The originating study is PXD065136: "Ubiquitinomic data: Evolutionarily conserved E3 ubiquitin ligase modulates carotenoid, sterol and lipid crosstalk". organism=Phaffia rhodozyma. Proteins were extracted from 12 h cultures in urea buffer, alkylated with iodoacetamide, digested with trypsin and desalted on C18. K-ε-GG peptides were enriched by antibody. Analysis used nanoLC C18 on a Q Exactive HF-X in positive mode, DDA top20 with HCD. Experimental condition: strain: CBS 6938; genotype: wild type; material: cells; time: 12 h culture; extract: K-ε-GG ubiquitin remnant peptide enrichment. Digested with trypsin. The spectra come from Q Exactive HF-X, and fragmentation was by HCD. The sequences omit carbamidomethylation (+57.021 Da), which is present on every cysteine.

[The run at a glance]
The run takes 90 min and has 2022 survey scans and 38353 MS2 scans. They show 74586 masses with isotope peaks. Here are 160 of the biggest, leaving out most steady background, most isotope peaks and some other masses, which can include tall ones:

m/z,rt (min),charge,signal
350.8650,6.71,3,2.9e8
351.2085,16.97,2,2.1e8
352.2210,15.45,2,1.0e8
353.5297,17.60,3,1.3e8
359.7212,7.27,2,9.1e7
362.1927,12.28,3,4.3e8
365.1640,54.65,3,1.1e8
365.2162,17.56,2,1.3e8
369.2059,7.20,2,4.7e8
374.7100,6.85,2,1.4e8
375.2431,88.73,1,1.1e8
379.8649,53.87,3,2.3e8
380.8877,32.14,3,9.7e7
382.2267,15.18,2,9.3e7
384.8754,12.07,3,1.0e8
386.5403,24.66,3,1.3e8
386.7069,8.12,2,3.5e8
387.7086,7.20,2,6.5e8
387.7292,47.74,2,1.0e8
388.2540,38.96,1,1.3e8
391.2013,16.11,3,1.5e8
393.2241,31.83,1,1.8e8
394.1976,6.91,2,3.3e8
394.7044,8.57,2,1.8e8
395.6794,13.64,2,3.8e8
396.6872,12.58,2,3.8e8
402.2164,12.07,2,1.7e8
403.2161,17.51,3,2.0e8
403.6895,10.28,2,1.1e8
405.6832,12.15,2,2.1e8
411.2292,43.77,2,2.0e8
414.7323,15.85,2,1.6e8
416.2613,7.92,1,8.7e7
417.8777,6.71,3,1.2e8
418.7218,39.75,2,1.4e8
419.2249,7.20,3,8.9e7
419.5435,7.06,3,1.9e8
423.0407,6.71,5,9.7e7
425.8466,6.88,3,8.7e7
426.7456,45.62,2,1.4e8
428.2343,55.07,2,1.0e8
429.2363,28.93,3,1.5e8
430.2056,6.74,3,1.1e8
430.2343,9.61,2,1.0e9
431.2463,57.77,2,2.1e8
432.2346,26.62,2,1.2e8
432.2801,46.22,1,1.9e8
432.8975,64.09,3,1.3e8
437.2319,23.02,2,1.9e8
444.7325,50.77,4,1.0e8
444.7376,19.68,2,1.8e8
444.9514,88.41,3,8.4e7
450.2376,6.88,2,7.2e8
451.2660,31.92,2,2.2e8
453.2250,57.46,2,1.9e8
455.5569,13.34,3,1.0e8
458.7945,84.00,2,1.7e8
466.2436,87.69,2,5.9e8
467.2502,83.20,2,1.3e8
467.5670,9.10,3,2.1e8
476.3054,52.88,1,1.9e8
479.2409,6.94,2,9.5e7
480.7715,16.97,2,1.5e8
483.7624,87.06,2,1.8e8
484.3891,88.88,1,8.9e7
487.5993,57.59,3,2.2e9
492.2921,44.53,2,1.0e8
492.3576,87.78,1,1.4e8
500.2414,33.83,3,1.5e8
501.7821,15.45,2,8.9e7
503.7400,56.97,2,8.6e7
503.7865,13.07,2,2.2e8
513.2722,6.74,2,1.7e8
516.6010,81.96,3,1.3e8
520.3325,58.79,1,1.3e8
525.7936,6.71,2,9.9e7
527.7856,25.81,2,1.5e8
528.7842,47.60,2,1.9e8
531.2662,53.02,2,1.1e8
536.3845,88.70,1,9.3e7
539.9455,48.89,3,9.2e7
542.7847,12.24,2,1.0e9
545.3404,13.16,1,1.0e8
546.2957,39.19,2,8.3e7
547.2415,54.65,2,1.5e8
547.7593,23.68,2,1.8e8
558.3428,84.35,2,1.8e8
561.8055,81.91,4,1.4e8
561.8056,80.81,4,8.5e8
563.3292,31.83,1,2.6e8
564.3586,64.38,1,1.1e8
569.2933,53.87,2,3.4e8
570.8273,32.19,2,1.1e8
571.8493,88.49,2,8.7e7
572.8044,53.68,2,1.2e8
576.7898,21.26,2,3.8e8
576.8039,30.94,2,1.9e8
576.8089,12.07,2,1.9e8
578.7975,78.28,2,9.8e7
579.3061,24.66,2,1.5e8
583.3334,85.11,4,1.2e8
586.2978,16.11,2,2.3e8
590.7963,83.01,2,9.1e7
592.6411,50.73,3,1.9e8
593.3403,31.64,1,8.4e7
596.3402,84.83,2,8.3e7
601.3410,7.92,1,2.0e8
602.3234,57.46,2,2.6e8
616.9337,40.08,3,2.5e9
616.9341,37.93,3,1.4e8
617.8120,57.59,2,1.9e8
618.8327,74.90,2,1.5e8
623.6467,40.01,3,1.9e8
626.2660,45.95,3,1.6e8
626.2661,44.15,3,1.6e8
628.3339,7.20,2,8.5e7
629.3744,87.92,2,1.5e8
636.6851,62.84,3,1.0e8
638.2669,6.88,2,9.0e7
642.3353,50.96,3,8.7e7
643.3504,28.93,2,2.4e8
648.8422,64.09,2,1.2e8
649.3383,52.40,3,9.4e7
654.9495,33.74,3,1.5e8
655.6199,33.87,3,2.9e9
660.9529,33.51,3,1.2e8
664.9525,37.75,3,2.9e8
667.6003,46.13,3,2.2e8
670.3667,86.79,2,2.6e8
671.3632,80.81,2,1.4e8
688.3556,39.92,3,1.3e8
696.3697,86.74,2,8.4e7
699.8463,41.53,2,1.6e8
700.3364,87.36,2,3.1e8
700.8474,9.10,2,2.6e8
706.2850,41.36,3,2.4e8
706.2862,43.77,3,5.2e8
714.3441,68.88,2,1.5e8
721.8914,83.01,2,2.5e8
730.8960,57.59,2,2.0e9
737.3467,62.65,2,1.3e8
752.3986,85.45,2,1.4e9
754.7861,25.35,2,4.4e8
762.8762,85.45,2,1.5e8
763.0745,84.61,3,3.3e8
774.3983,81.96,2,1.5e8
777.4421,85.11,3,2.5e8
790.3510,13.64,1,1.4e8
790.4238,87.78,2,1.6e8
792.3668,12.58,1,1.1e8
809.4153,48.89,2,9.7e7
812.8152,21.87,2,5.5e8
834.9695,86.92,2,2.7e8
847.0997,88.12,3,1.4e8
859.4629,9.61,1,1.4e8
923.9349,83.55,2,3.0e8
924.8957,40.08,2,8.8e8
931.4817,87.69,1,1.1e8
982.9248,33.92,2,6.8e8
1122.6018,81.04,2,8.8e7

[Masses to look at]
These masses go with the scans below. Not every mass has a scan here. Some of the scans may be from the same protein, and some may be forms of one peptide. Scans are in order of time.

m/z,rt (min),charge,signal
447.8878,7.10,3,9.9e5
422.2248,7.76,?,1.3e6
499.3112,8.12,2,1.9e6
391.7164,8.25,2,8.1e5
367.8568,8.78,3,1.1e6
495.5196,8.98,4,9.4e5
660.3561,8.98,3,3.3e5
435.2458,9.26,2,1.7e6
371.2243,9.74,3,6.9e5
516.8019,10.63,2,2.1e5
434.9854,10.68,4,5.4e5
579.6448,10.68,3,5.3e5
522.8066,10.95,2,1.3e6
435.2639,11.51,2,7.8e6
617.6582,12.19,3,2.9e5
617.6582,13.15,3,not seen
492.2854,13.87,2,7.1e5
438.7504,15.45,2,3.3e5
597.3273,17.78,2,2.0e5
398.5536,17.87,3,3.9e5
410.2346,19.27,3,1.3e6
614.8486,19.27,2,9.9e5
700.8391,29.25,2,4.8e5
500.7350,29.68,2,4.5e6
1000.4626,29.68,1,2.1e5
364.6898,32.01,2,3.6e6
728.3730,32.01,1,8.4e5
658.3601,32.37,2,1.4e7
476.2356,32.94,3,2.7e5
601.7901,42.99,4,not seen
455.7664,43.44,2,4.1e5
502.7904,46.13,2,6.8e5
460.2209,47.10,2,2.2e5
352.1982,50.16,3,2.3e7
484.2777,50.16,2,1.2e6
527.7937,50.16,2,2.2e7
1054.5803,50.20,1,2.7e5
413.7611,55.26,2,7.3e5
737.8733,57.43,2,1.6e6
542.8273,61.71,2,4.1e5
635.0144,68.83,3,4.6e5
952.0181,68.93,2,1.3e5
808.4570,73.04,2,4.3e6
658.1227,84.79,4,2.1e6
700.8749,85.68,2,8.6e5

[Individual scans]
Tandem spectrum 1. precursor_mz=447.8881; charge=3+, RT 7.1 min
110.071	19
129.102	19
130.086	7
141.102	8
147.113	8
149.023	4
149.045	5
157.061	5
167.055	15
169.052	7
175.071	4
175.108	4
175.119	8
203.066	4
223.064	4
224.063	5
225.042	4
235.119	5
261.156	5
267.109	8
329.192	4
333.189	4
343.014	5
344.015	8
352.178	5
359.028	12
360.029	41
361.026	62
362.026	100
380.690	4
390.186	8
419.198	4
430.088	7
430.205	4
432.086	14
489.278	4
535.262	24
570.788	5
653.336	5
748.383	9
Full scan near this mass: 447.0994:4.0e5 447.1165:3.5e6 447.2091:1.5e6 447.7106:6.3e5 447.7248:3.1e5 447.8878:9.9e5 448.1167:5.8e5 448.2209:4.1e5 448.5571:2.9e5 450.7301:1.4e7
Identified fragments: 110.07 [imm(H)], 175.07 [a2], 175.12 [y1], 203.07 [b2], 489.28 [y4]
Candidates:
1. SDEK[GG]AAHQVSR (0.90)

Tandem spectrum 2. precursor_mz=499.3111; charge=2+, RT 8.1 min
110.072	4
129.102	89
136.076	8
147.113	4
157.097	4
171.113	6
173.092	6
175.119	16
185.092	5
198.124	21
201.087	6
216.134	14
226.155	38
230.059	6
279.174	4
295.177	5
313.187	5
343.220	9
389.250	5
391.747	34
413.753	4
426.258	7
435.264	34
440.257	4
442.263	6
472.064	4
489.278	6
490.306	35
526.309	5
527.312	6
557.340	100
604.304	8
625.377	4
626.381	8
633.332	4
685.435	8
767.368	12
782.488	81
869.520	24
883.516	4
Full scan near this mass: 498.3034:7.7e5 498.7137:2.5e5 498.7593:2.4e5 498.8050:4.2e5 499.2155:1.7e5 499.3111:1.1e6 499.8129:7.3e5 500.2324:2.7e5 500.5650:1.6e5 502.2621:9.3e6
Identified fragments: 157.10 [int(SP-CO)], 173.09 [int(TA)], 175.12 [y1], 185.09 [int(SP)], 198.12 [b2-H2O], 216.13 [b2], 226.16 [int(PK)], 279.17 [y5^2], 295.18 [b3-H2O], 313.19 [b3], 343.22 [y6^2], 391.75 [y7^2], 426.26 [y8-H2O^2], 435.26 [y8^2], 490.31 [prec-H2O^2], 557.34 [y5], 685.44 [y6], 782.49 [y7], 869.52 [y8]
Candidates:
1. KSPKPTALR (0.99)

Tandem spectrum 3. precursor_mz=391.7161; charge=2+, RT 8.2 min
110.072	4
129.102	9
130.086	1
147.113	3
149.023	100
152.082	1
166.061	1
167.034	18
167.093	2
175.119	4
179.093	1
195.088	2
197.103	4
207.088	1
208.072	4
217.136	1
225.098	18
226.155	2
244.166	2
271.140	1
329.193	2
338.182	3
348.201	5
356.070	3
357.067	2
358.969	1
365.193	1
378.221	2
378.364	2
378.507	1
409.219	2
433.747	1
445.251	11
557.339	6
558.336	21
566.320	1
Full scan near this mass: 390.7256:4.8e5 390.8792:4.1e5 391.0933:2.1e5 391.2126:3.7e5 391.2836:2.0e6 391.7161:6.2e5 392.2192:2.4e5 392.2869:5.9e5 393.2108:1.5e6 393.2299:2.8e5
Identified fragments: 110.07 [imm(H)], 175.12 [y1], 197.10 [a2], 207.09 [b2-H2O], 225.10 [b2], 271.14 [int(GNV)], 338.18 [b3], 348.20 [y6^2], 445.25 [y4], 558.34 [y5]
Candidates:
1. SHLGNVR (0.98)

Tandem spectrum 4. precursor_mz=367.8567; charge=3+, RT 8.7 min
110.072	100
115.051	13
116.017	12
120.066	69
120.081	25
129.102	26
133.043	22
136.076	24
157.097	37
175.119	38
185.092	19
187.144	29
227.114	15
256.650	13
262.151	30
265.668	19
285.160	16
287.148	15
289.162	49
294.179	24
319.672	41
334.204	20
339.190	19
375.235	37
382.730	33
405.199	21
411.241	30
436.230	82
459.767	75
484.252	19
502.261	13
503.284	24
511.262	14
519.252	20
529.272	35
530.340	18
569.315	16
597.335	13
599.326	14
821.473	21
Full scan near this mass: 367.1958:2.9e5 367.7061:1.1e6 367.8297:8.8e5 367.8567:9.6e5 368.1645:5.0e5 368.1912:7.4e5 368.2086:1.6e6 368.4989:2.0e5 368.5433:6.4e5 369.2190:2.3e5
Identified fragments: 110.07 [imm(H)], 120.08 [imm(F)], 175.12 [y1], 227.11 [b2-NH3], 287.15 [y5^2], 289.16 [y3], 436.23 [y4], 511.26 [b5-H2O], 529.27 [b5]
Candidates:
1. SRPTSHFGGR (0.90)

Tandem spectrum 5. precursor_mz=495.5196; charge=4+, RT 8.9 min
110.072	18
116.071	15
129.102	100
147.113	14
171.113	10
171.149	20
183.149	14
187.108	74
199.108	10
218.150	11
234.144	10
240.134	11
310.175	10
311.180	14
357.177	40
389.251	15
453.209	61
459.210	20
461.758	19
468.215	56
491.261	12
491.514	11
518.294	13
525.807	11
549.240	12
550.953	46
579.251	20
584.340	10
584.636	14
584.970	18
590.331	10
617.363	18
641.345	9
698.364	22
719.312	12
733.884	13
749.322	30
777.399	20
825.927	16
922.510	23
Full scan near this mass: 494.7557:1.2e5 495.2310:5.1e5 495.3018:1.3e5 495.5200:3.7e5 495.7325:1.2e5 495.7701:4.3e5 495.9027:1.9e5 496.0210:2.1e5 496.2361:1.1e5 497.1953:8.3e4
Identified fragments: 110.07 [imm(H)], 129.10 [y1-H2O], 147.11 [y1], 357.18 [int(TPSA)], 389.25 [y2], 461.76 [y7^2], 491.26 [prec-NH3^4], 491.51 [prec-NH3^4 iso1], 518.29 [y3], 525.81 [y8^2], 550.95 [y14^3], 584.34 [b6], 584.64 [y15^3], 584.97 [y15^3 iso1], 590.33 [y9^2], 617.36 [y4], 698.36 [y11^2], 733.88 [y12^2], 777.40 [y13^2], 825.93 [y14^2], 922.51 [y7]
Candidates:
1. KVTPSASEEKPAHVEK[GG]K (0.98)

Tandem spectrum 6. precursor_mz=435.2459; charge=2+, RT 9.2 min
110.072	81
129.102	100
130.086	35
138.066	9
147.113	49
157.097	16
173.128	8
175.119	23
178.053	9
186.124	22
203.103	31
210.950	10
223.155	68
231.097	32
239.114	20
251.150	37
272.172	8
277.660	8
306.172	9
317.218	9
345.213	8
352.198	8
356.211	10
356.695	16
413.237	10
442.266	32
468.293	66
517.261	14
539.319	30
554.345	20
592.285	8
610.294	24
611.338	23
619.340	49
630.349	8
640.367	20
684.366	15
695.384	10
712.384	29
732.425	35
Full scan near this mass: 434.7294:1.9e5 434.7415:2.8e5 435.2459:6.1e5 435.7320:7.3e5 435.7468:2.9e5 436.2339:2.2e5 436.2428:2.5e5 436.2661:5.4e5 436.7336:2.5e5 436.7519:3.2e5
Identified fragments: 110.07 [imm(H)], 129.10 [y1-H2O], 130.09 [y1-NH3], 147.11 [y1], 223.16 [a2], 251.15 [b2], 317.22 [y3], 592.29 [b6-H2O], 610.29 [b6], 619.34 [y6], 732.43 [y7]
Candidates:
1. HINSTGLK (0.99)
Likely co-fragmented peptide: TETPPPTK, charge 2, m/z 435.73; its peaks: 231.10 [b2], 345.21 [y3], 442.27 [y4], 539.32 [y5], 640.37 [y6]

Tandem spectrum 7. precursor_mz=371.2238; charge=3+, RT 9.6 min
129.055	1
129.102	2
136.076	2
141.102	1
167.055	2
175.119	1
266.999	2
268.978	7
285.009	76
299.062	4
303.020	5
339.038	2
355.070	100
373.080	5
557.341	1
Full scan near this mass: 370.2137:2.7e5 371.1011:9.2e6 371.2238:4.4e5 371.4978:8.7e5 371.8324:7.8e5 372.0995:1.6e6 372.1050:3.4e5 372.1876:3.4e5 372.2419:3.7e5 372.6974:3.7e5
Identified fragments: 175.12 [y1], 557.34 [y5]
Candidates:
1. K[GG]SPKPTALR (0.45)
2. KSPK[GG]PTALR (0.45)

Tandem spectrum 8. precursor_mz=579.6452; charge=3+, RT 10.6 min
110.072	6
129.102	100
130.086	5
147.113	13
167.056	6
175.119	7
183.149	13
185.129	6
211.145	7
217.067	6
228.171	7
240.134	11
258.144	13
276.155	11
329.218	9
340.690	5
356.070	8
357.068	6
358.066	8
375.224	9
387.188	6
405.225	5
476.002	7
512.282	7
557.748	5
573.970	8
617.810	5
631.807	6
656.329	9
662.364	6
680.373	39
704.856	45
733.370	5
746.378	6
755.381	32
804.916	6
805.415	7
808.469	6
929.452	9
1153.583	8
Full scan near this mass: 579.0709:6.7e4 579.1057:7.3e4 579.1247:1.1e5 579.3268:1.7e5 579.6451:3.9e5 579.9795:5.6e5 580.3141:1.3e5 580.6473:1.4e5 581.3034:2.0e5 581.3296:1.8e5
Compared with scan 5, this peptide measures about 242.14 Da lighter. The peaks in common include scan 5's y1. Shifted by that mass, divided by the ion's charge: that scan's y3 to 276.16 (y2 here), y4 to 375.22 (y3 here), y7 to 680.37 (y6 here), y7^2 to 340.69 (y6^2 here), y13^2 to 656.33 (y12^2 here).
Identified fragments: 110.07 [imm(H)], 129.10 [y1-H2O], 130.09 [y1-NH3], 147.11 [y1], 211.15 [b2-NH3], 228.17 [b2], 258.14 [y2-H2O], 276.16 [y2], 329.22 [b3], 340.69 [y6^2], 375.22 [y3], 387.19 [int(EEK)], 405.23 [int(PAHV)], 512.28 [y4], 573.97 [prec-NH3^3], 656.33 [y12^2], 662.36 [y6-H2O], 680.37 [y6], 704.86 [y13^2], 746.38 [y14-H2O^2], 755.38 [y14^2], 804.92 [y15^2], 805.42 [y15^2 iso1], 808.47 [y7], 929.45 [b9], 1153.58 [y10]
Candidates:
1. KVTPSASEEKPAHVEK (0.99)

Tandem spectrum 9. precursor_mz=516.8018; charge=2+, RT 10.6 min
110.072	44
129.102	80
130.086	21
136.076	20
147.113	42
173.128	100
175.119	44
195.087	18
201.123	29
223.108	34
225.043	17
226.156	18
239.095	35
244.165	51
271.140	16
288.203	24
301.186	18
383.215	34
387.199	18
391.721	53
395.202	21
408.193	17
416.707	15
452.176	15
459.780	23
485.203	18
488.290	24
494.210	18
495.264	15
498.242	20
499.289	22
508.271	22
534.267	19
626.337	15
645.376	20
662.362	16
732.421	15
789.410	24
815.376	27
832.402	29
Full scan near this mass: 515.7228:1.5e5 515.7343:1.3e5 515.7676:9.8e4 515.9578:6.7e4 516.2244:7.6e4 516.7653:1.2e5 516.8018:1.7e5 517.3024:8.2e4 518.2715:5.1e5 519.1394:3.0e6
Identified fragments: 129.10 [y1-H2O], 130.09 [y1-NH3], 136.08 [imm(Y)], 147.11 [y1], 226.16 [y2-H2O], 244.17 [y2], 301.19 [y3], 732.42 [b5]
Candidates:
1. RGLYK[GG]GPK (0.60)

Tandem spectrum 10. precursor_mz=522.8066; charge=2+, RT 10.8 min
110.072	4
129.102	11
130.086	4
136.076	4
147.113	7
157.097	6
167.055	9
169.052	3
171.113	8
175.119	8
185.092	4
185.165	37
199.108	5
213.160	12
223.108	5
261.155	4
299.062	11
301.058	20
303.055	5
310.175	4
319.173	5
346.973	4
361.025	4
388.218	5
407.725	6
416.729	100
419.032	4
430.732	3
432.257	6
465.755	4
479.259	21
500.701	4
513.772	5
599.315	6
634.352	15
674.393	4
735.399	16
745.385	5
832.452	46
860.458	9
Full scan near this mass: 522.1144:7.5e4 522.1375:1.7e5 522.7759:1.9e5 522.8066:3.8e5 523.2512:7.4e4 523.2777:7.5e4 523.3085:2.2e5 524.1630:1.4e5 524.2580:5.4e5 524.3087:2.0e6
Identified fragments: 129.10 [y1-H2O], 130.09 [y1-NH3], 147.11 [y1], 171.11 [int(PT-CO)], 185.17 [a2], 199.11 [int(PT)], 213.16 [b2], 407.73 [y7-H2O^2], 416.73 [y7^2], 599.32 [int(PTSK[GG]A)], 634.35 [y5], 735.40 [y6], 832.45 [y7]
Candidates:
1. LVPTSK[GG]ASK (0.95)

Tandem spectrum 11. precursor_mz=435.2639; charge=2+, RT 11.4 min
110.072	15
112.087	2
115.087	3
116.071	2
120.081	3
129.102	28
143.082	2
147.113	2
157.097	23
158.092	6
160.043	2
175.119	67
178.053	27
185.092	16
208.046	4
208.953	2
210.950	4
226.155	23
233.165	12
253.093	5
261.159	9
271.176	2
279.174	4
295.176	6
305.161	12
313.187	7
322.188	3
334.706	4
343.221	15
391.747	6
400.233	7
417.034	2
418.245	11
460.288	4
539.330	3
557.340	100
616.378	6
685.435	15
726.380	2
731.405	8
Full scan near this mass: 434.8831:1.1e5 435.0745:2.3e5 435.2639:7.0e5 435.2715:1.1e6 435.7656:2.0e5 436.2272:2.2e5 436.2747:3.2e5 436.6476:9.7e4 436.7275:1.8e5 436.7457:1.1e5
Relative to scan 2, the neutral mass is about 128.09 Da lighter. Shared peaks include that scan's y1, y5, y5^2, y6, y6^2 and y7^2. Shifted by that mass: that scan's b3 to 185.09 (b2 here).
Identified fragments: 112.09 [imm(R-NH3)], 157.10 [a2], 158.09 [y1-NH3], 175.12 [y1], 185.09 [b2], 226.16 [int(PK)], 271.18 [y2-NH3], 279.17 [y5^2], 295.18 [b3-H2O], 313.19 [b3], 334.71 [y6-NH3^2], 343.22 [y6^2], 391.75 [y7^2], 460.29 [y4], 539.33 [y5-H2O], 557.34 [y5], 685.44 [y6]
Candidates:
1. SPKPTALR (0.99)

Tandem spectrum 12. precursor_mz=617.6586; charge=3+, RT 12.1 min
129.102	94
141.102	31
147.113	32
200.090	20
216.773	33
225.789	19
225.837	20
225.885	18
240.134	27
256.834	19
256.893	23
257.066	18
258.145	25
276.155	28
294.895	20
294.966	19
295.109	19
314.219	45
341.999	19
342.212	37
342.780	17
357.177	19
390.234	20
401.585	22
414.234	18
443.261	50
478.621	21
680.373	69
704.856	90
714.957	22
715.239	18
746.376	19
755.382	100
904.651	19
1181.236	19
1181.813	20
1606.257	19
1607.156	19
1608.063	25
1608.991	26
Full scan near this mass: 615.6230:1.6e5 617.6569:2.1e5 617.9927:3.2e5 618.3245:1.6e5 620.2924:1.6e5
Against scan 8, the neutral mass is about 114.04 Da heavier. Recurring here: scan 8's y1, y2, y6, y13^2 and y14^2. Shifted by that mass: scan 8's b2 to 342.21, b3 to 443.26.
Identified fragments: 129.10 [y1-H2O], 147.11 [y1], 258.15 [y2-H2O], 276.16 [y2], 314.22 [a2], 342.21 [b2], 357.18 [int(TPSA)], 443.26 [b3], 680.37 [y6], 704.86 [y13^2], 746.38 [y14-H2O^2], 755.38 [y14^2]
Candidates:
1. K[GG]VTPSASEEKPAHVEK (0.90)

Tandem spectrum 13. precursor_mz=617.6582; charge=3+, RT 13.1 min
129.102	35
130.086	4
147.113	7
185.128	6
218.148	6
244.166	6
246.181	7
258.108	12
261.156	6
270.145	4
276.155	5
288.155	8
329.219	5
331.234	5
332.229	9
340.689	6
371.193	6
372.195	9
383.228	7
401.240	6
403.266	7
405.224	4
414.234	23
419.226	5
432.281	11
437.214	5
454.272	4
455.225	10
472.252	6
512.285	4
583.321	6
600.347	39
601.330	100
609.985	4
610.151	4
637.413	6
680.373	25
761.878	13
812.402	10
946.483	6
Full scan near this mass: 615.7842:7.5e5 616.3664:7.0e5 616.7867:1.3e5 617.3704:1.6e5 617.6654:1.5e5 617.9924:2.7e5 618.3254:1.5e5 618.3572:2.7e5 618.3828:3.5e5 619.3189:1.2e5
Same precursor as scan 12. A modification may sit on another residue here, which would move the fragments between the two sites. The peaks in common include that scan's y1, y2 and y6.
Identified fragments: 129.10 [y1-H2O], 130.09 [y1-NH3], 147.11 [y1], 276.16 [y2], 329.22 [b3], 340.69 [y6^2], 512.29 [y4], 583.32 [y5], 680.37 [y6], 761.88 [y13^2], 812.40 [y14^2]
Candidates:
1. KVTPSASEEK[GG]PAHVEK (0.90)

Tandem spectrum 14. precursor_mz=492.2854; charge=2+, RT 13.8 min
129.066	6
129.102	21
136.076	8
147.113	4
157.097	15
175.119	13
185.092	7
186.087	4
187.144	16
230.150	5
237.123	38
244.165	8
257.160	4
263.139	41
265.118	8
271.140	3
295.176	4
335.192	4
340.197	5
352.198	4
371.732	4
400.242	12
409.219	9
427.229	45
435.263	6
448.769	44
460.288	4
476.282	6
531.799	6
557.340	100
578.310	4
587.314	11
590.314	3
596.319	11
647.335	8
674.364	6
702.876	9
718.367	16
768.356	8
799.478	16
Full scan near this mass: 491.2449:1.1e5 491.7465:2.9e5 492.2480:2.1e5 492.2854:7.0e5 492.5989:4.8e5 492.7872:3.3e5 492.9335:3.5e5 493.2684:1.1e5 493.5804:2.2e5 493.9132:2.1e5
Compared with scan 11, the neutral mass is about 114.04 Da heavier. Shared peaks include that scan's b2, y1, y4 and y5. Moved by the same mass, divided by the ion's charge: that scan's b3 to 427.23, y6 to 799.48, y6^2 to 400.24, y7^2 to 448.77.
Identified fragments: 157.10 [a2], 175.12 [y1], 185.09 [b2], 340.20 [int(PK[GG])], 400.24 [y6^2], 409.22 [b3-H2O], 427.23 [b3], 448.77 [y7^2], 460.29 [y4], 557.34 [y5], 799.48 [y6]
Candidates:
1. SPK[GG]PTALR (0.99)

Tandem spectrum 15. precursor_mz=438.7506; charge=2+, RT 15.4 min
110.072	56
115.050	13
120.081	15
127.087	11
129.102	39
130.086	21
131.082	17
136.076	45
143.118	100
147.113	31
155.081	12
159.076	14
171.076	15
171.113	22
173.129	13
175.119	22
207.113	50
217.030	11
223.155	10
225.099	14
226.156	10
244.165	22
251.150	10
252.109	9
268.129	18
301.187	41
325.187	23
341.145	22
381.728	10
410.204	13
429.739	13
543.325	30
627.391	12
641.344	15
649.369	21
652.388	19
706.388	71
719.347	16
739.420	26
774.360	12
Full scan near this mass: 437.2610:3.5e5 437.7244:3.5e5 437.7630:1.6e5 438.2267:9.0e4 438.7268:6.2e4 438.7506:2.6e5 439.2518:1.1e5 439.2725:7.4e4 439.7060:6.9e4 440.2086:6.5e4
Identified fragments: 127.09 [int(GP-CO)], 129.10 [y1-H2O], 130.09 [y1-NH3], 136.08 [imm(Y)], 143.12 [a2], 147.11 [y1], 155.08 [int(GP)], 171.11 [b2], 226.16 [y2-H2O], 244.17 [y2], 301.19 [y3], 543.33 [y4], 706.39 [y5]
Candidates:
1. GLYK[GG]GPK (0.99)

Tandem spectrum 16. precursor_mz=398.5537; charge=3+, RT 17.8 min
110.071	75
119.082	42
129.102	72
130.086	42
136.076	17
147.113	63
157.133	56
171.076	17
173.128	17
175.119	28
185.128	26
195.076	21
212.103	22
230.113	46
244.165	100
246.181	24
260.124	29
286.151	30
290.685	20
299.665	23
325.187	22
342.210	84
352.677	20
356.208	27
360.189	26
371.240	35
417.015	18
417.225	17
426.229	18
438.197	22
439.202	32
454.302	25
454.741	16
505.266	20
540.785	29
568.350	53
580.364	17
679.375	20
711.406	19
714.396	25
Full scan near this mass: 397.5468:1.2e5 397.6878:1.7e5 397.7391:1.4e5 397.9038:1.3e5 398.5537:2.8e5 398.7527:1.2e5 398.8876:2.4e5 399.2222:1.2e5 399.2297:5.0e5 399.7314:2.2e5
Identified fragments: 110.07 [imm(H)], 129.10 [y1-H2O], 130.09 [y1-NH3], 147.11 [y1], 157.13 [a2], 185.13 [b2], 212.10 [int(ATG-H2O)], 230.11 [int(ATG)], 246.18 [y2], 325.19 [b4-H2O], 417.23 [y7-H2O^2], 426.23 [y7^2], 454.74 [y8^2], 505.27 [y9^2], 540.79 [y10^2], 714.40 [y6]
Candidates:
1. LATGHTVHMVK (0.99)

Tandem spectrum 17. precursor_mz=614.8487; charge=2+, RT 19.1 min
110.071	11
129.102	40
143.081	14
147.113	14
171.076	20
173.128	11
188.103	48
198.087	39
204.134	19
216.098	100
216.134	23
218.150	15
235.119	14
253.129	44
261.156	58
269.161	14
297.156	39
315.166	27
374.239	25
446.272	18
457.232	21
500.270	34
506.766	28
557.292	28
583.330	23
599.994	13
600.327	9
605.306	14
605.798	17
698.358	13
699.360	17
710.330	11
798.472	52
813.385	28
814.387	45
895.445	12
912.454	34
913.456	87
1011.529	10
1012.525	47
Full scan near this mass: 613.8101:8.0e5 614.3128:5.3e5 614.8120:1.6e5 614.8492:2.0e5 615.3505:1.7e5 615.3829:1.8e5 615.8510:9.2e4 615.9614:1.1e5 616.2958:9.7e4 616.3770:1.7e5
Identified fragments: 129.10 [y1-H2O], 147.11 [y1], 188.10 [a2], 198.09 [b2-H2O], 216.10 [b2], 218.15 [y2], 500.27 [y5-NH3], 798.47 [y8]
Candidates:
1. SQSKPAIVAEAK (0.90)

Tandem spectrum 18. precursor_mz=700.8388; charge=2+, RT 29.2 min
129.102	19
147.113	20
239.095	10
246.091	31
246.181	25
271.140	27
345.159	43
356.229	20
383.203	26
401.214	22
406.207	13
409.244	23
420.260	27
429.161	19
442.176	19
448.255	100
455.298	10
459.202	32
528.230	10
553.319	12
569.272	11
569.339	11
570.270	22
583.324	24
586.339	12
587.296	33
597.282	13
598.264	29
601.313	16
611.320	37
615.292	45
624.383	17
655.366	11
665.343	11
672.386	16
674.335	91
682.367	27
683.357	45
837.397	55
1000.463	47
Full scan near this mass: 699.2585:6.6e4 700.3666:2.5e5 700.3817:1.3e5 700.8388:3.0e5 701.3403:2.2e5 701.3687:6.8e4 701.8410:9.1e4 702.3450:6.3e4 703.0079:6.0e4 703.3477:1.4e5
Identified fragments: 129.10 [y1-H2O], 147.11 [y1], 246.18 [y2], 383.20 [b3-H2O], 401.21 [b3], 429.16 [int(PSED)], 528.23 [int(PSEDV)], 569.27 [int(K[GG]YY)], 674.34 [y6], 837.40 [y7], 1000.46 [y8]
Candidates:
1. ASK[GG]YYPSEDVK (0.99)

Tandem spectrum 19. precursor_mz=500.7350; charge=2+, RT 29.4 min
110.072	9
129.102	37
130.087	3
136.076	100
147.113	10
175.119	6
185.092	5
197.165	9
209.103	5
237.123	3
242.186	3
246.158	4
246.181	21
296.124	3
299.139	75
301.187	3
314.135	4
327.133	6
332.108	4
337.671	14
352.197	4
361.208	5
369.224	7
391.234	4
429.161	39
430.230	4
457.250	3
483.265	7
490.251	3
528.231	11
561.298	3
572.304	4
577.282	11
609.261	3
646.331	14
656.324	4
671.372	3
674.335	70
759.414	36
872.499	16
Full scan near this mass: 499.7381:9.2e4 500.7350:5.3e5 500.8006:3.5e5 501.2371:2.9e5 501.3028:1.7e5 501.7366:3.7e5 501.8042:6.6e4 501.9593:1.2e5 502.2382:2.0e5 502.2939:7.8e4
Compared with scan 18, the neutral mass is about 400.21 Da lighter. Recurring here: scan 18's y1, y2 and y6.
Identified fragments: 129.10 [y1-H2O], 130.09 [y1-NH3], 136.08 [imm(Y)], 147.11 [y1], 185.09 [int(PS)], 246.18 [y2], 296.12 [int(PSE-H2O)], 299.14 [a2], 314.14 [int(PSE)], 327.13 [b2], 332.11 [int(SED)], 337.67 [y6^2], 361.21 [y3], 429.16 [int(PSED)], 490.25 [y4], 528.23 [int(PSEDV)], 577.28 [y5], 656.32 [y6-H2O], 674.34 [y6]
Candidates:
1. YYPSEDVK (0.99)
Likely co-fragmented peptide: KILYNPPR, charge 2, m/z 500.80; its peaks: 175.12 [y1], 242.19 [b2], 369.22 [y3], 483.27 [y4], 646.33 [y5], 759.41 [y6], 872.50 [y7]

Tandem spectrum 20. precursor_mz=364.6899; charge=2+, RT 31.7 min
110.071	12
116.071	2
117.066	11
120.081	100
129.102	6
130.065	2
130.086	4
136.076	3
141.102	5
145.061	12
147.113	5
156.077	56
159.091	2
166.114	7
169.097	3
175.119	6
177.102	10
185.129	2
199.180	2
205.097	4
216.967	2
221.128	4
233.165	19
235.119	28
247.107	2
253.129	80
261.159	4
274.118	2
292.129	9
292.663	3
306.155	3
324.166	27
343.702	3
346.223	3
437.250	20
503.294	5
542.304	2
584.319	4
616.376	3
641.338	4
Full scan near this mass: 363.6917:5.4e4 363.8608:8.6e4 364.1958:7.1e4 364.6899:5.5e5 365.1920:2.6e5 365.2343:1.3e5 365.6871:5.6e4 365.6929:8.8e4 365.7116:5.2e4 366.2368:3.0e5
Identified fragments: 110.07 [imm(H)], 117.07 [a2], 120.08 [imm(F)], 141.10 [int(AP-CO)], 145.06 [b2], 156.08 [y1], 169.10 [int(AP)], 177.10 [int(GF-CO)], 185.13 [int(IA)], 205.10 [int(GF)], 233.17 [int(FI-CO)], 235.12 [y2-H2O], 253.13 [y2], 261.16 [int(FI)], 274.12 [b3-H2O], 292.13 [b3], 292.66 [y5^2], 306.16 [y3-H2O], 324.17 [y3], 437.25 [y4], 584.32 [y5], 641.34 [y6]
Candidates:
1. SGFIAPH (0.99)

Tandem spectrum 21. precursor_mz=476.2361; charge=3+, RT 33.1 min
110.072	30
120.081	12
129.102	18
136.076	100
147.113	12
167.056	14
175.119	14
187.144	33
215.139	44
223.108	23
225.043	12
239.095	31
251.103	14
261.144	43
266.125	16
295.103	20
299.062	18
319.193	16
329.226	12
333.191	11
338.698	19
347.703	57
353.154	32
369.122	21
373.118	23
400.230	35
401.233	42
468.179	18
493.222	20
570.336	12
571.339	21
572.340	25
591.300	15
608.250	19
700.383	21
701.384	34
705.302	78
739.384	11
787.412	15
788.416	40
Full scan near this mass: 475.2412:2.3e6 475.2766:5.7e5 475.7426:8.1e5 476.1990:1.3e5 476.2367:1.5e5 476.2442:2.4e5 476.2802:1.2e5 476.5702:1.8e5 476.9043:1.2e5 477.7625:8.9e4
Identified fragments: 110.07 [imm(H)], 129.10 [y1-H2O], 147.11 [y1], 266.13 [b2], 333.19 [y2], 353.15 [y5^2], 373.12 [int(PDC)], 493.22 [y3], 591.30 [b4-H2O], 608.25 [y4], 705.30 [y5]
Candidates:
1. HQK[GG]TIPDCWK (0.99)

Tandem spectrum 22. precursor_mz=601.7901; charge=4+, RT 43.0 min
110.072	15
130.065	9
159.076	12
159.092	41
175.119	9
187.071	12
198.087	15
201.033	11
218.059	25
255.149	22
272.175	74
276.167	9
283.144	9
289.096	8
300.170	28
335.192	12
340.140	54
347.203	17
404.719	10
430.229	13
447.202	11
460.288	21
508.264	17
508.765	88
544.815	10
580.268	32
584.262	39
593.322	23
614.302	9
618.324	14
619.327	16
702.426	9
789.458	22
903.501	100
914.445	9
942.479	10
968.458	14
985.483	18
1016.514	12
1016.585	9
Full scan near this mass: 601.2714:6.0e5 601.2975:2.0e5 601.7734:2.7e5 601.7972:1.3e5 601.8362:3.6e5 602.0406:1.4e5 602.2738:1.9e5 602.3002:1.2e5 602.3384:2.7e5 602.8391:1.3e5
Identified fragments: 110.07 [imm(H)]
Candidates:
1. HVDTIHSKQGVPSTGFYCEK[GG] (0.60)

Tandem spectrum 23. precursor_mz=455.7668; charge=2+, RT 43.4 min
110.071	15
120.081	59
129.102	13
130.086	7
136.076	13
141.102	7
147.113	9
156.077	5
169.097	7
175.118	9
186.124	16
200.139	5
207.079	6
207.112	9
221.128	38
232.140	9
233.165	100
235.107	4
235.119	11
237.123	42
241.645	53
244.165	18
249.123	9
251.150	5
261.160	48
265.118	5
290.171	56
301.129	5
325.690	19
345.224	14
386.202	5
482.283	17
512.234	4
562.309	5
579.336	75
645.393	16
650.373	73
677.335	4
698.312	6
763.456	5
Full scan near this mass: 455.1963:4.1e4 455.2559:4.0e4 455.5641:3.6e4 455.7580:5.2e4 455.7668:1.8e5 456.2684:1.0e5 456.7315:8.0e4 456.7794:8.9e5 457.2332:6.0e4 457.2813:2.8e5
Identified fragments: 110.07 [imm(H)], 120.08 [imm(F)], 141.10 [int(AP-CO)], 169.10 [int(AP)], 175.12 [y1], 232.14 [y2], 233.17 [a2], 235.12 [int(PH)], 241.65 [y4^2], 251.15 [int(HI)], 261.16 [b2], 290.17 [y5^2], 325.69 [y6^2], 345.22 [y3], 482.28 [y4], 562.31 [y5-NH3], 579.34 [y5], 650.37 [y6], 763.46 [y7]
Candidates:
1. FIAPHIGR (0.99)

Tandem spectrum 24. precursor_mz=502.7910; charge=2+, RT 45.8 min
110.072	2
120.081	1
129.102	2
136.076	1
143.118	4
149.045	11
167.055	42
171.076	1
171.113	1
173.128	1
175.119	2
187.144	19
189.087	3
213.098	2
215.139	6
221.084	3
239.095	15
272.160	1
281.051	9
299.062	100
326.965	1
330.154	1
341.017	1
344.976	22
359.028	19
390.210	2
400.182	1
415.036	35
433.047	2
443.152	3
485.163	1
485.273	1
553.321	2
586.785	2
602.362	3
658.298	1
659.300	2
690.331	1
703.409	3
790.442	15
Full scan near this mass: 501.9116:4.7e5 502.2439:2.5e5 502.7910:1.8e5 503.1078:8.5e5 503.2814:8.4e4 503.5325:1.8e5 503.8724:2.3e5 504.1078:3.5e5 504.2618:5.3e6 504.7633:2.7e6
Identified fragments: 175.12 [y1], 187.14 [a2], 215.14 [b2], 390.21 [y3], 602.36 [y5], 703.41 [y6], 790.44 [y7]
Candidates:
1. TLSTVLQSR (0.90)

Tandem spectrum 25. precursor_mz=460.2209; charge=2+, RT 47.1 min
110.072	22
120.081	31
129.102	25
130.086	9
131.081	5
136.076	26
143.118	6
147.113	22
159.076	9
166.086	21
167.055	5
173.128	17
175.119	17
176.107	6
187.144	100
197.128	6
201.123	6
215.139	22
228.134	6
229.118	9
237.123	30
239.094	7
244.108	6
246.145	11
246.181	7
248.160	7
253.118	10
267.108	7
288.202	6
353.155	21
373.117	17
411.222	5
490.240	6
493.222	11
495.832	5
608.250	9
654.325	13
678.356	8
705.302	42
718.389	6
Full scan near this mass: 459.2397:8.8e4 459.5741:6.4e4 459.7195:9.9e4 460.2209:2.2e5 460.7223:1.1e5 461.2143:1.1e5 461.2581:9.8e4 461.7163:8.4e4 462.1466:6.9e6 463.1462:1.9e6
Against scan 21, this peptide measures about 507.26 Da lighter. Recurring here: that scan's y1, y3, y4, y5 and y5^2.
Identified fragments: 129.10 [y1-H2O], 130.09 [y1-NH3], 147.11 [y1], 187.14 [a2], 197.13 [b2-H2O], 215.14 [b2], 353.16 [y5^2], 373.12 [int(PDC)], 493.22 [y3], 608.25 [y4], 705.30 [y5]
Candidates:
1. TIPDCWK (0.95)

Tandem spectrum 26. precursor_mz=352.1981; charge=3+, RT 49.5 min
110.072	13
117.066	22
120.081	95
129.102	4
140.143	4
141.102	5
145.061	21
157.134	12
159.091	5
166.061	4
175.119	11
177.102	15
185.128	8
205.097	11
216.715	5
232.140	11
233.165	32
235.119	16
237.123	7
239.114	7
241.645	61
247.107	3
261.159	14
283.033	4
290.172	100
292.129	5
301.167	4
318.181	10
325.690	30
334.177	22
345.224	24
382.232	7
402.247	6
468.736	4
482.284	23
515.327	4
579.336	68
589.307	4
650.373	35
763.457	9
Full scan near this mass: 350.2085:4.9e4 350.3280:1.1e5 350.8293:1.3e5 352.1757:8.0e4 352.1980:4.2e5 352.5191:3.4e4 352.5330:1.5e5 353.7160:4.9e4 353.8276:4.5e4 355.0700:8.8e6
Compared with scan 23, the neutral mass is about 144.05 Da heavier. Recurring here: that scan's y3, y4, y4^2, y5, y5^2, y6, y6^2 and y7.
Identified fragments: 110.07 [imm(H)], 117.07 [a2], 120.08 [imm(F)], 145.06 [b2], 157.13 [int(IA-CO)], 175.12 [y1], 177.10 [int(GF-CO)], 185.13 [int(IA)], 205.10 [int(GF)], 232.14 [y2], 233.17 [int(FI-CO)], 235.12 [int(PH)], 241.65 [y4^2], 261.16 [int(FI)], 290.17 [y5^2], 292.13 [b3], 318.18 [int(GFI)], 325.69 [y6^2], 345.22 [y3], 382.23 [y7^2], 482.28 [y4], 579.34 [y5], 650.37 [y6], 763.46 [y7]
Candidates:
1. SGFIAPHIGR (0.99)

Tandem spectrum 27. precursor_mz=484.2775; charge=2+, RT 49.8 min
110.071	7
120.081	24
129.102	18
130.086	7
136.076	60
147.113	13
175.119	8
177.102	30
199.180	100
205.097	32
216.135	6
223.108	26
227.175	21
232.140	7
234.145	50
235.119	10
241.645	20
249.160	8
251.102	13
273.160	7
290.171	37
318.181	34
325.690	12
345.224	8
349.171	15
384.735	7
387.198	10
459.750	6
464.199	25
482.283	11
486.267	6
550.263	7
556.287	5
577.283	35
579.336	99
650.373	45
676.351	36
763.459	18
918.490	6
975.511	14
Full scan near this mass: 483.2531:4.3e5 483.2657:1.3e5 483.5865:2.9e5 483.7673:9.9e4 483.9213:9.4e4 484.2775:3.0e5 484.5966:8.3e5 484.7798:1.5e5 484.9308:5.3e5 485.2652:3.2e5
Against scan 23, the neutral mass is about 57.02 Da heavier. Recurring here: scan 23's y3, y4, y4^2, y5, y5^2, y6, y6^2 and y7. Shifted by that mass: scan 23's b2 to 318.18 (b3 here).
Identified fragments: 110.07 [imm(H)], 120.08 [imm(F)], 175.12 [y1], 177.10 [a2], 205.10 [b2], 232.14 [y2], 235.12 [int(PH)], 241.65 [y4^2], 290.17 [y5^2], 318.18 [b3], 325.69 [y6^2], 345.22 [y3], 482.28 [y4], 486.27 [b5], 579.34 [y5], 650.37 [y6], 763.46 [y7]
Candidates:
1. GFIAPHIGR (0.99)

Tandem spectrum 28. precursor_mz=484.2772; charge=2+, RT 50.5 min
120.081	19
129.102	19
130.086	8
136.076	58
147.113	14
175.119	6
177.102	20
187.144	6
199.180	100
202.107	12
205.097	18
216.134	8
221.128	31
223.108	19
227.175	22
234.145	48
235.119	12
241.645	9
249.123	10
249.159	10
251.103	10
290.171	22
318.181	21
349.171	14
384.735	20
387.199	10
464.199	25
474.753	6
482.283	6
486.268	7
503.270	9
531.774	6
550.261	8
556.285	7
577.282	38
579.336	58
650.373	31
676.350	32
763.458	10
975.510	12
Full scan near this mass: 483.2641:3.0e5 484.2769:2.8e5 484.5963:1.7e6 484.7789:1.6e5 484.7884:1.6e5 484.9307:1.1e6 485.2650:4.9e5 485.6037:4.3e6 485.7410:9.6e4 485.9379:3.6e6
The same precursor as scan 27. The peaks in common include scan 27's b5, y1, y4, y4^2, y5, y5^2, y6 and y7.
Identified fragments: 120.08 [imm(F)], 175.12 [y1], 177.10 [a2], 205.10 [b2], 241.65 [y4^2], 290.17 [y5^2], 318.18 [b3], 482.28 [y4], 486.27 [b5], 579.34 [y5], 650.37 [y6], 763.46 [y7]
Candidates:
1. GFIAPHIGR (0.99)

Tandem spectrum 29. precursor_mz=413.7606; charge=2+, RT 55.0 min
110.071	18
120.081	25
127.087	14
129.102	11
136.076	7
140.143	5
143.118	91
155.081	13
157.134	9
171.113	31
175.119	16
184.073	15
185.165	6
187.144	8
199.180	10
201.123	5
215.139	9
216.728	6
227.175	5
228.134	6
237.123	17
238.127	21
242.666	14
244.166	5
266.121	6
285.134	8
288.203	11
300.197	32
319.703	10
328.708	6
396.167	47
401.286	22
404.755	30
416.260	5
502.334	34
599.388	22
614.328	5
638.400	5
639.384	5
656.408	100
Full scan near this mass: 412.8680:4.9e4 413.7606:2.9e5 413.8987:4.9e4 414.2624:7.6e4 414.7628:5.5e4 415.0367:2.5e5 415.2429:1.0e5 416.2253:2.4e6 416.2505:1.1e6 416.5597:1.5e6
Identified fragments: 127.09 [int(GP-CO)], 143.12 [a2], 155.08 [int(GP)], 171.11 [b2], 175.12 [y1], 187.14 [int(TL-CO)], 199.18 [int(LI-CO)], 215.14 [int(TL)], 227.18 [int(LI)], 228.13 [b3], 242.67 [y4-H2O^2], 288.20 [y2], 300.20 [y5^2], 319.70 [y6-H2O^2], 328.71 [y6^2], 401.29 [y3], 404.76 [prec-H2O^2], 502.33 [y4], 599.39 [y5], 638.40 [y6-H2O], 639.38 [y6-NH3], 656.41 [y6]
Candidates:
1. GLGPTLIR (0.99)

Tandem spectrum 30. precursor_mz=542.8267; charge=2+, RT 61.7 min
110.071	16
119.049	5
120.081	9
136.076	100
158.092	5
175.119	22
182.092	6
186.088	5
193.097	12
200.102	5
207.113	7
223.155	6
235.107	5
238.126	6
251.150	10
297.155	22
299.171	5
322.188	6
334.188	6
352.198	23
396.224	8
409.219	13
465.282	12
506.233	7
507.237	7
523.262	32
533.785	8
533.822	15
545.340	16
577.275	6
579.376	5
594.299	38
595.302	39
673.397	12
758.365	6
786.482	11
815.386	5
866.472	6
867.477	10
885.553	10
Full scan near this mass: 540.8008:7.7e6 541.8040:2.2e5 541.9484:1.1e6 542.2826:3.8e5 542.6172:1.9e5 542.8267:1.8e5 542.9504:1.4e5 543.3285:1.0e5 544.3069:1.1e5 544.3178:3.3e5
Identified fragments: 158.09 [y1-NH3], 175.12 [y1], 182.09 [b2-H2O], 200.10 [b2], 299.17 [b3], 533.82 [prec-H2O^2], 545.34 [y5], 673.40 [y6], 786.48 [y7], 885.55 [y8]
Candidates:
1. QAVLQGLVTR (0.99)
Likely co-fragmented peptide: LTHILSSGGYANSFR, charge 3, m/z 541.61; its peaks: 322.19 [y2], 352.20 [b3], 409.22 [y3], 465.28 [b4], 523.26 [y4], 594.30 [y5], 866.47 [b9]

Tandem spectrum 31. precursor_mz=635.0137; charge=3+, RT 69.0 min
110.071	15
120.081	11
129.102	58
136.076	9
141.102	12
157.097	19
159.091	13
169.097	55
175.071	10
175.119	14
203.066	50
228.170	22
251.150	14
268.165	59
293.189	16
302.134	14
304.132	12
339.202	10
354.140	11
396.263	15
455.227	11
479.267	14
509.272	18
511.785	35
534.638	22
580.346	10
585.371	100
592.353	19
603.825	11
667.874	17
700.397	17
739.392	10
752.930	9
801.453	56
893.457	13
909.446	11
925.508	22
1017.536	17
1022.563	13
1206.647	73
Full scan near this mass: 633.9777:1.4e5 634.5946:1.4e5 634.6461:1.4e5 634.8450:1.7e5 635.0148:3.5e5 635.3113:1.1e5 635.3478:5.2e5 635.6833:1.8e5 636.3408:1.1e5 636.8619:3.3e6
Identified fragments: 141.10 [int(PA-CO)], 169.10 [int(PA)], 175.07 [a2], 175.12 [y1], 203.07 [b2], 228.17 [int(VK)], 268.17 [int(VPA)], 293.19 [y5^2], 302.13 [b3], 396.26 [int(PAVK)], 511.79 [y9^2], 534.64 [y15^3], 580.35 [int(PAVKPS)], 585.37 [y5], 603.83 [y11^2], 667.87 [y12^2], 700.40 [y6], 752.93 [y14^2], 801.45 [y15^2], 925.51 [y8], 1022.56 [y9], 1206.65 [y11]
Candidates:
1. SDVPAVKPSPPQDPLSLR (0.99)

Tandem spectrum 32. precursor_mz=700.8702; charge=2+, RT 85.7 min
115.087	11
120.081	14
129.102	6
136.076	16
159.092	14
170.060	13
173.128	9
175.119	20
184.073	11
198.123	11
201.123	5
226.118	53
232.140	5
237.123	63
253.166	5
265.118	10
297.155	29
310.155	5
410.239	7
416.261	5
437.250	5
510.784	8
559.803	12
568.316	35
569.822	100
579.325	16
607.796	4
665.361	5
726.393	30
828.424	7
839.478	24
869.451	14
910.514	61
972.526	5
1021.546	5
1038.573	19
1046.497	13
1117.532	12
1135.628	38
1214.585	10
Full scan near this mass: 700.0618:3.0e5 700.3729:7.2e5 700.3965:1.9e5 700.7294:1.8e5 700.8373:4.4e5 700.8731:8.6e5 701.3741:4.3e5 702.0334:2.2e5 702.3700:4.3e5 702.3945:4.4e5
Identified fragments: 120.08 [imm(F)], 136.08 [imm(Y)], 175.12 [y1], 198.12 [int(PQ-CO)], 226.12 [int(PQ)], 237.12 [a2], 265.12 [b2], 297.16 [int(PQA)], 410.24 [int(PQAL)], 416.26 [y3], 559.80 [y9-NH3^2], 568.32 [y9^2], 579.33 [y4], 726.39 [y5], 839.48 [y6], 910.51 [y7], 1021.55 [y8-NH3], 1038.57 [y8], 1135.63 [y9]
Candidates:
1. TYPQALFYQLR as its M+1 isotope (0.90)

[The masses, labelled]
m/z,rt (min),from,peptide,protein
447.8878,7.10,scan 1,SDEK[GG]AAHQVSR,E2 ubiquitin-conjugating enzyme (A0A0F7SNU5)
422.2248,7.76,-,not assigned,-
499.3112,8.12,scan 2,KSPKPTALR,"Histone acetyltransferase SAGA, TRRAP/TRA1 component, PI-3 kinase superfamily (A0A0F7SLU9)"
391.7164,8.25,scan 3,SHLGNVR,GATA-4/5/6 transcription factors (A0A0F7SIR1)
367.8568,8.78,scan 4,SRPTSHFGGR,GATA-4/5/6 transcription factors (A0A0F7SIR1)
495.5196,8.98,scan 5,KVTPSASEEKPAHVEK[GG]K,"Histone acetyltransferase SAGA, TRRAP/TRA1 component, PI-3 kinase superfamily (A0A0F7SLU9)"
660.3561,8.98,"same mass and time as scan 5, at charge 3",KVTPSASEEKPAHVEK[GG]K,"Histone acetyltransferase SAGA, TRRAP/TRA1 component, PI-3 kinase superfamily (A0A0F7SLU9)"
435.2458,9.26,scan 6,HINSTGLK,Mitochondrial carrier (A0A0F7SES4)
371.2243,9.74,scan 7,K[GG]SPKPTALR (site uncertain),"Histone acetyltransferase SAGA, TRRAP/TRA1 component, PI-3 kinase superfamily (A0A0F7SLU9)"
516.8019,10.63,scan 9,RGLYK[GG]GPK (uncertain),"Histone acetyltransferase SAGA, TRRAP/TRA1 component, PI-3 kinase superfamily (A0A0F7SLU9), if the peptide is right"
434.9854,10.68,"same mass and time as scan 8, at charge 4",KVTPSASEEKPAHVEK,"Histone acetyltransferase SAGA, TRRAP/TRA1 component, PI-3 kinase superfamily (A0A0F7SLU9)"
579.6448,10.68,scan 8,KVTPSASEEKPAHVEK,"Histone acetyltransferase SAGA, TRRAP/TRA1 component, PI-3 kinase superfamily (A0A0F7SLU9)"
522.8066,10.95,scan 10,LVPTSK[GG]ASK,"Histone acetyltransferase SAGA, TRRAP/TRA1 component, PI-3 kinase superfamily (A0A0F7SLU9)"
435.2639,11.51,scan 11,SPKPTALR,"Histone acetyltransferase SAGA, TRRAP/TRA1 component, PI-3 kinase superfamily (A0A0F7SLU9)"
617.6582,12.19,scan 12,K[GG]VTPSASEEKPAHVEK,"Histone acetyltransferase SAGA, TRRAP/TRA1 component, PI-3 kinase superfamily (A0A0F7SLU9)"
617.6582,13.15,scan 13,KVTPSASEEK[GG]PAHVEK,"Histone acetyltransferase SAGA, TRRAP/TRA1 component, PI-3 kinase superfamily (A0A0F7SLU9)"
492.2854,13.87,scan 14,SPK[GG]PTALR,"Histone acetyltransferase SAGA, TRRAP/TRA1 component, PI-3 kinase superfamily (A0A0F7SLU9)"
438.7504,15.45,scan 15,GLYK[GG]GPK,"Histone acetyltransferase SAGA, TRRAP/TRA1 component, PI-3 kinase superfamily (A0A0F7SLU9)"
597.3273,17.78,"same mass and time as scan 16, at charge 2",LATGHTVHMVK,General substrate transporter (A0A0F7SNS4)
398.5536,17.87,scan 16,LATGHTVHMVK,General substrate transporter (A0A0F7SNS4)
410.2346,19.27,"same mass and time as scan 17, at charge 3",SQSKPAIVAEAK,Dihydrolipoamide acetyltransferase (A0A0F7SH37)
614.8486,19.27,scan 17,SQSKPAIVAEAK,Dihydrolipoamide acetyltransferase (A0A0F7SH37)
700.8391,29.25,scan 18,ASK[GG]YYPSEDVK,"Histone acetyltransferase SAGA, TRRAP/TRA1 component, PI-3 kinase superfamily (A0A0F7SLU9)"
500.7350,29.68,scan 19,YYPSEDVK,"Histone acetyltransferase SAGA, TRRAP/TRA1 component, PI-3 kinase superfamily (A0A0F7SLU9)"
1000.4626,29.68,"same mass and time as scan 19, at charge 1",YYPSEDVK,"Histone acetyltransferase SAGA, TRRAP/TRA1 component, PI-3 kinase superfamily (A0A0F7SLU9)"
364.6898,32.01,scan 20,SGFIAPH,"Histone acetyltransferase SAGA, TRRAP/TRA1 component, PI-3 kinase superfamily (A0A0F7SLU9)"
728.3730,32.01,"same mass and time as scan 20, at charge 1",SGFIAPH,"Histone acetyltransferase SAGA, TRRAP/TRA1 component, PI-3 kinase superfamily (A0A0F7SLU9)"
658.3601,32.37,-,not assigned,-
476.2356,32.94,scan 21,HQK[GG]TIPDCWK,Zinc finger C2H2-type/integrase DNA-binding domain (A0A0F7SF08)
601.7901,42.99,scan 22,HVDTIHSKQGVPSTGFYCEK[GG] (uncertain),"Zinc finger C2H2-type/integrase DNA-binding domain (A0A0F7SF08), if the peptide is right"
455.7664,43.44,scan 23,FIAPHIGR,"Histone acetyltransferase SAGA, TRRAP/TRA1 component, PI-3 kinase superfamily (A0A0F7SLU9)"
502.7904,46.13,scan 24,TLSTVLQSR,"Histone acetyltransferase SAGA, TRRAP/TRA1 component, PI-3 kinase superfamily (A0A0F7SLU9)"
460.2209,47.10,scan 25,TIPDCWK,Zinc finger C2H2-type/integrase DNA-binding domain (A0A0F7SF08)
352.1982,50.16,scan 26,SGFIAPHIGR,"Histone acetyltransferase SAGA, TRRAP/TRA1 component, PI-3 kinase superfamily (A0A0F7SLU9)"
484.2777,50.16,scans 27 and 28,GFIAPHIGR,"Histone acetyltransferase SAGA, TRRAP/TRA1 component, PI-3 kinase superfamily (A0A0F7SLU9)"
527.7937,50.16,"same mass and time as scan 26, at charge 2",SGFIAPHIGR,"Histone acetyltransferase SAGA, TRRAP/TRA1 component, PI-3 kinase superfamily (A0A0F7SLU9)"
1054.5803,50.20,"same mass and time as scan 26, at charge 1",SGFIAPHIGR,"Histone acetyltransferase SAGA, TRRAP/TRA1 component, PI-3 kinase superfamily (A0A0F7SLU9)"
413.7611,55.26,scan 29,GLGPTLIR,Mitochondrial carrier (A0A0F7SES4)
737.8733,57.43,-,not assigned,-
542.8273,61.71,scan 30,QAVLQGLVTR,Dihydrolipoamide acetyltransferase (A0A0F7SH37)
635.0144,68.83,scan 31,SDVPAVKPSPPQDPLSLR,Dihydrolipoamide acetyltransferase (A0A0F7SH37)
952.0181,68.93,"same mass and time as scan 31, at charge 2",SDVPAVKPSPPQDPLSLR,Dihydrolipoamide acetyltransferase (A0A0F7SH37)
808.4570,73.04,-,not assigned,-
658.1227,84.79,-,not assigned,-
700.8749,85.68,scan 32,TYPQALFYQLR as its M+1 isotope,"Histone acetyltransferase SAGA, TRRAP/TRA1 component, PI-3 kinase superfamily (A0A0F7SLU9)"

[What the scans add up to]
- Scans 2, 5, 7, 8, 10, 11, 12, 13, 14, 15, 18, 19, 20, 23, 24, 26, 27, 28 and 32: 14 peptides of Histone acetyltransferase SAGA, TRRAP/TRA1 component, PI-3 kinase superfamily (A0A0F7SLU9, Phaffia rhodozyma). These scans cover residues 3068-3078, 3435-3443, 3774-3783, 3794-3817, 3828-3844 and 3851-3859 of its 4007 residues. Scan 9 may belong here too.
- Scans 3 and 4: 2 peptides of GATA-4/5/6 transcription factors (A0A0F7SIR1, Phaffia rhodozyma). These scans cover residues 50-59 and 539-545 of its 603 residues.
- Scans 6 and 29: 2 peptides of Mitochondrial carrier (A0A0F7SES4, Phaffia rhodozyma). These scans cover residues 188-195 and 264-271 of its 302 residues.
- Scans 17, 30 and 31: 3 peptides of Dihydrolipoamide acetyltransferase (A0A0F7SH37, Phaffia rhodozyma). These scans cover residues 250-277 and 304-315 of its 326 residues.
- Scans 21 and 25: 2 peptides of Zinc finger C2H2-type/integrase DNA-binding domain (A0A0F7SF08, Phaffia rhodozyma). These scans cover residues 539-548 of its 559 residues. Scan 22 may belong here too.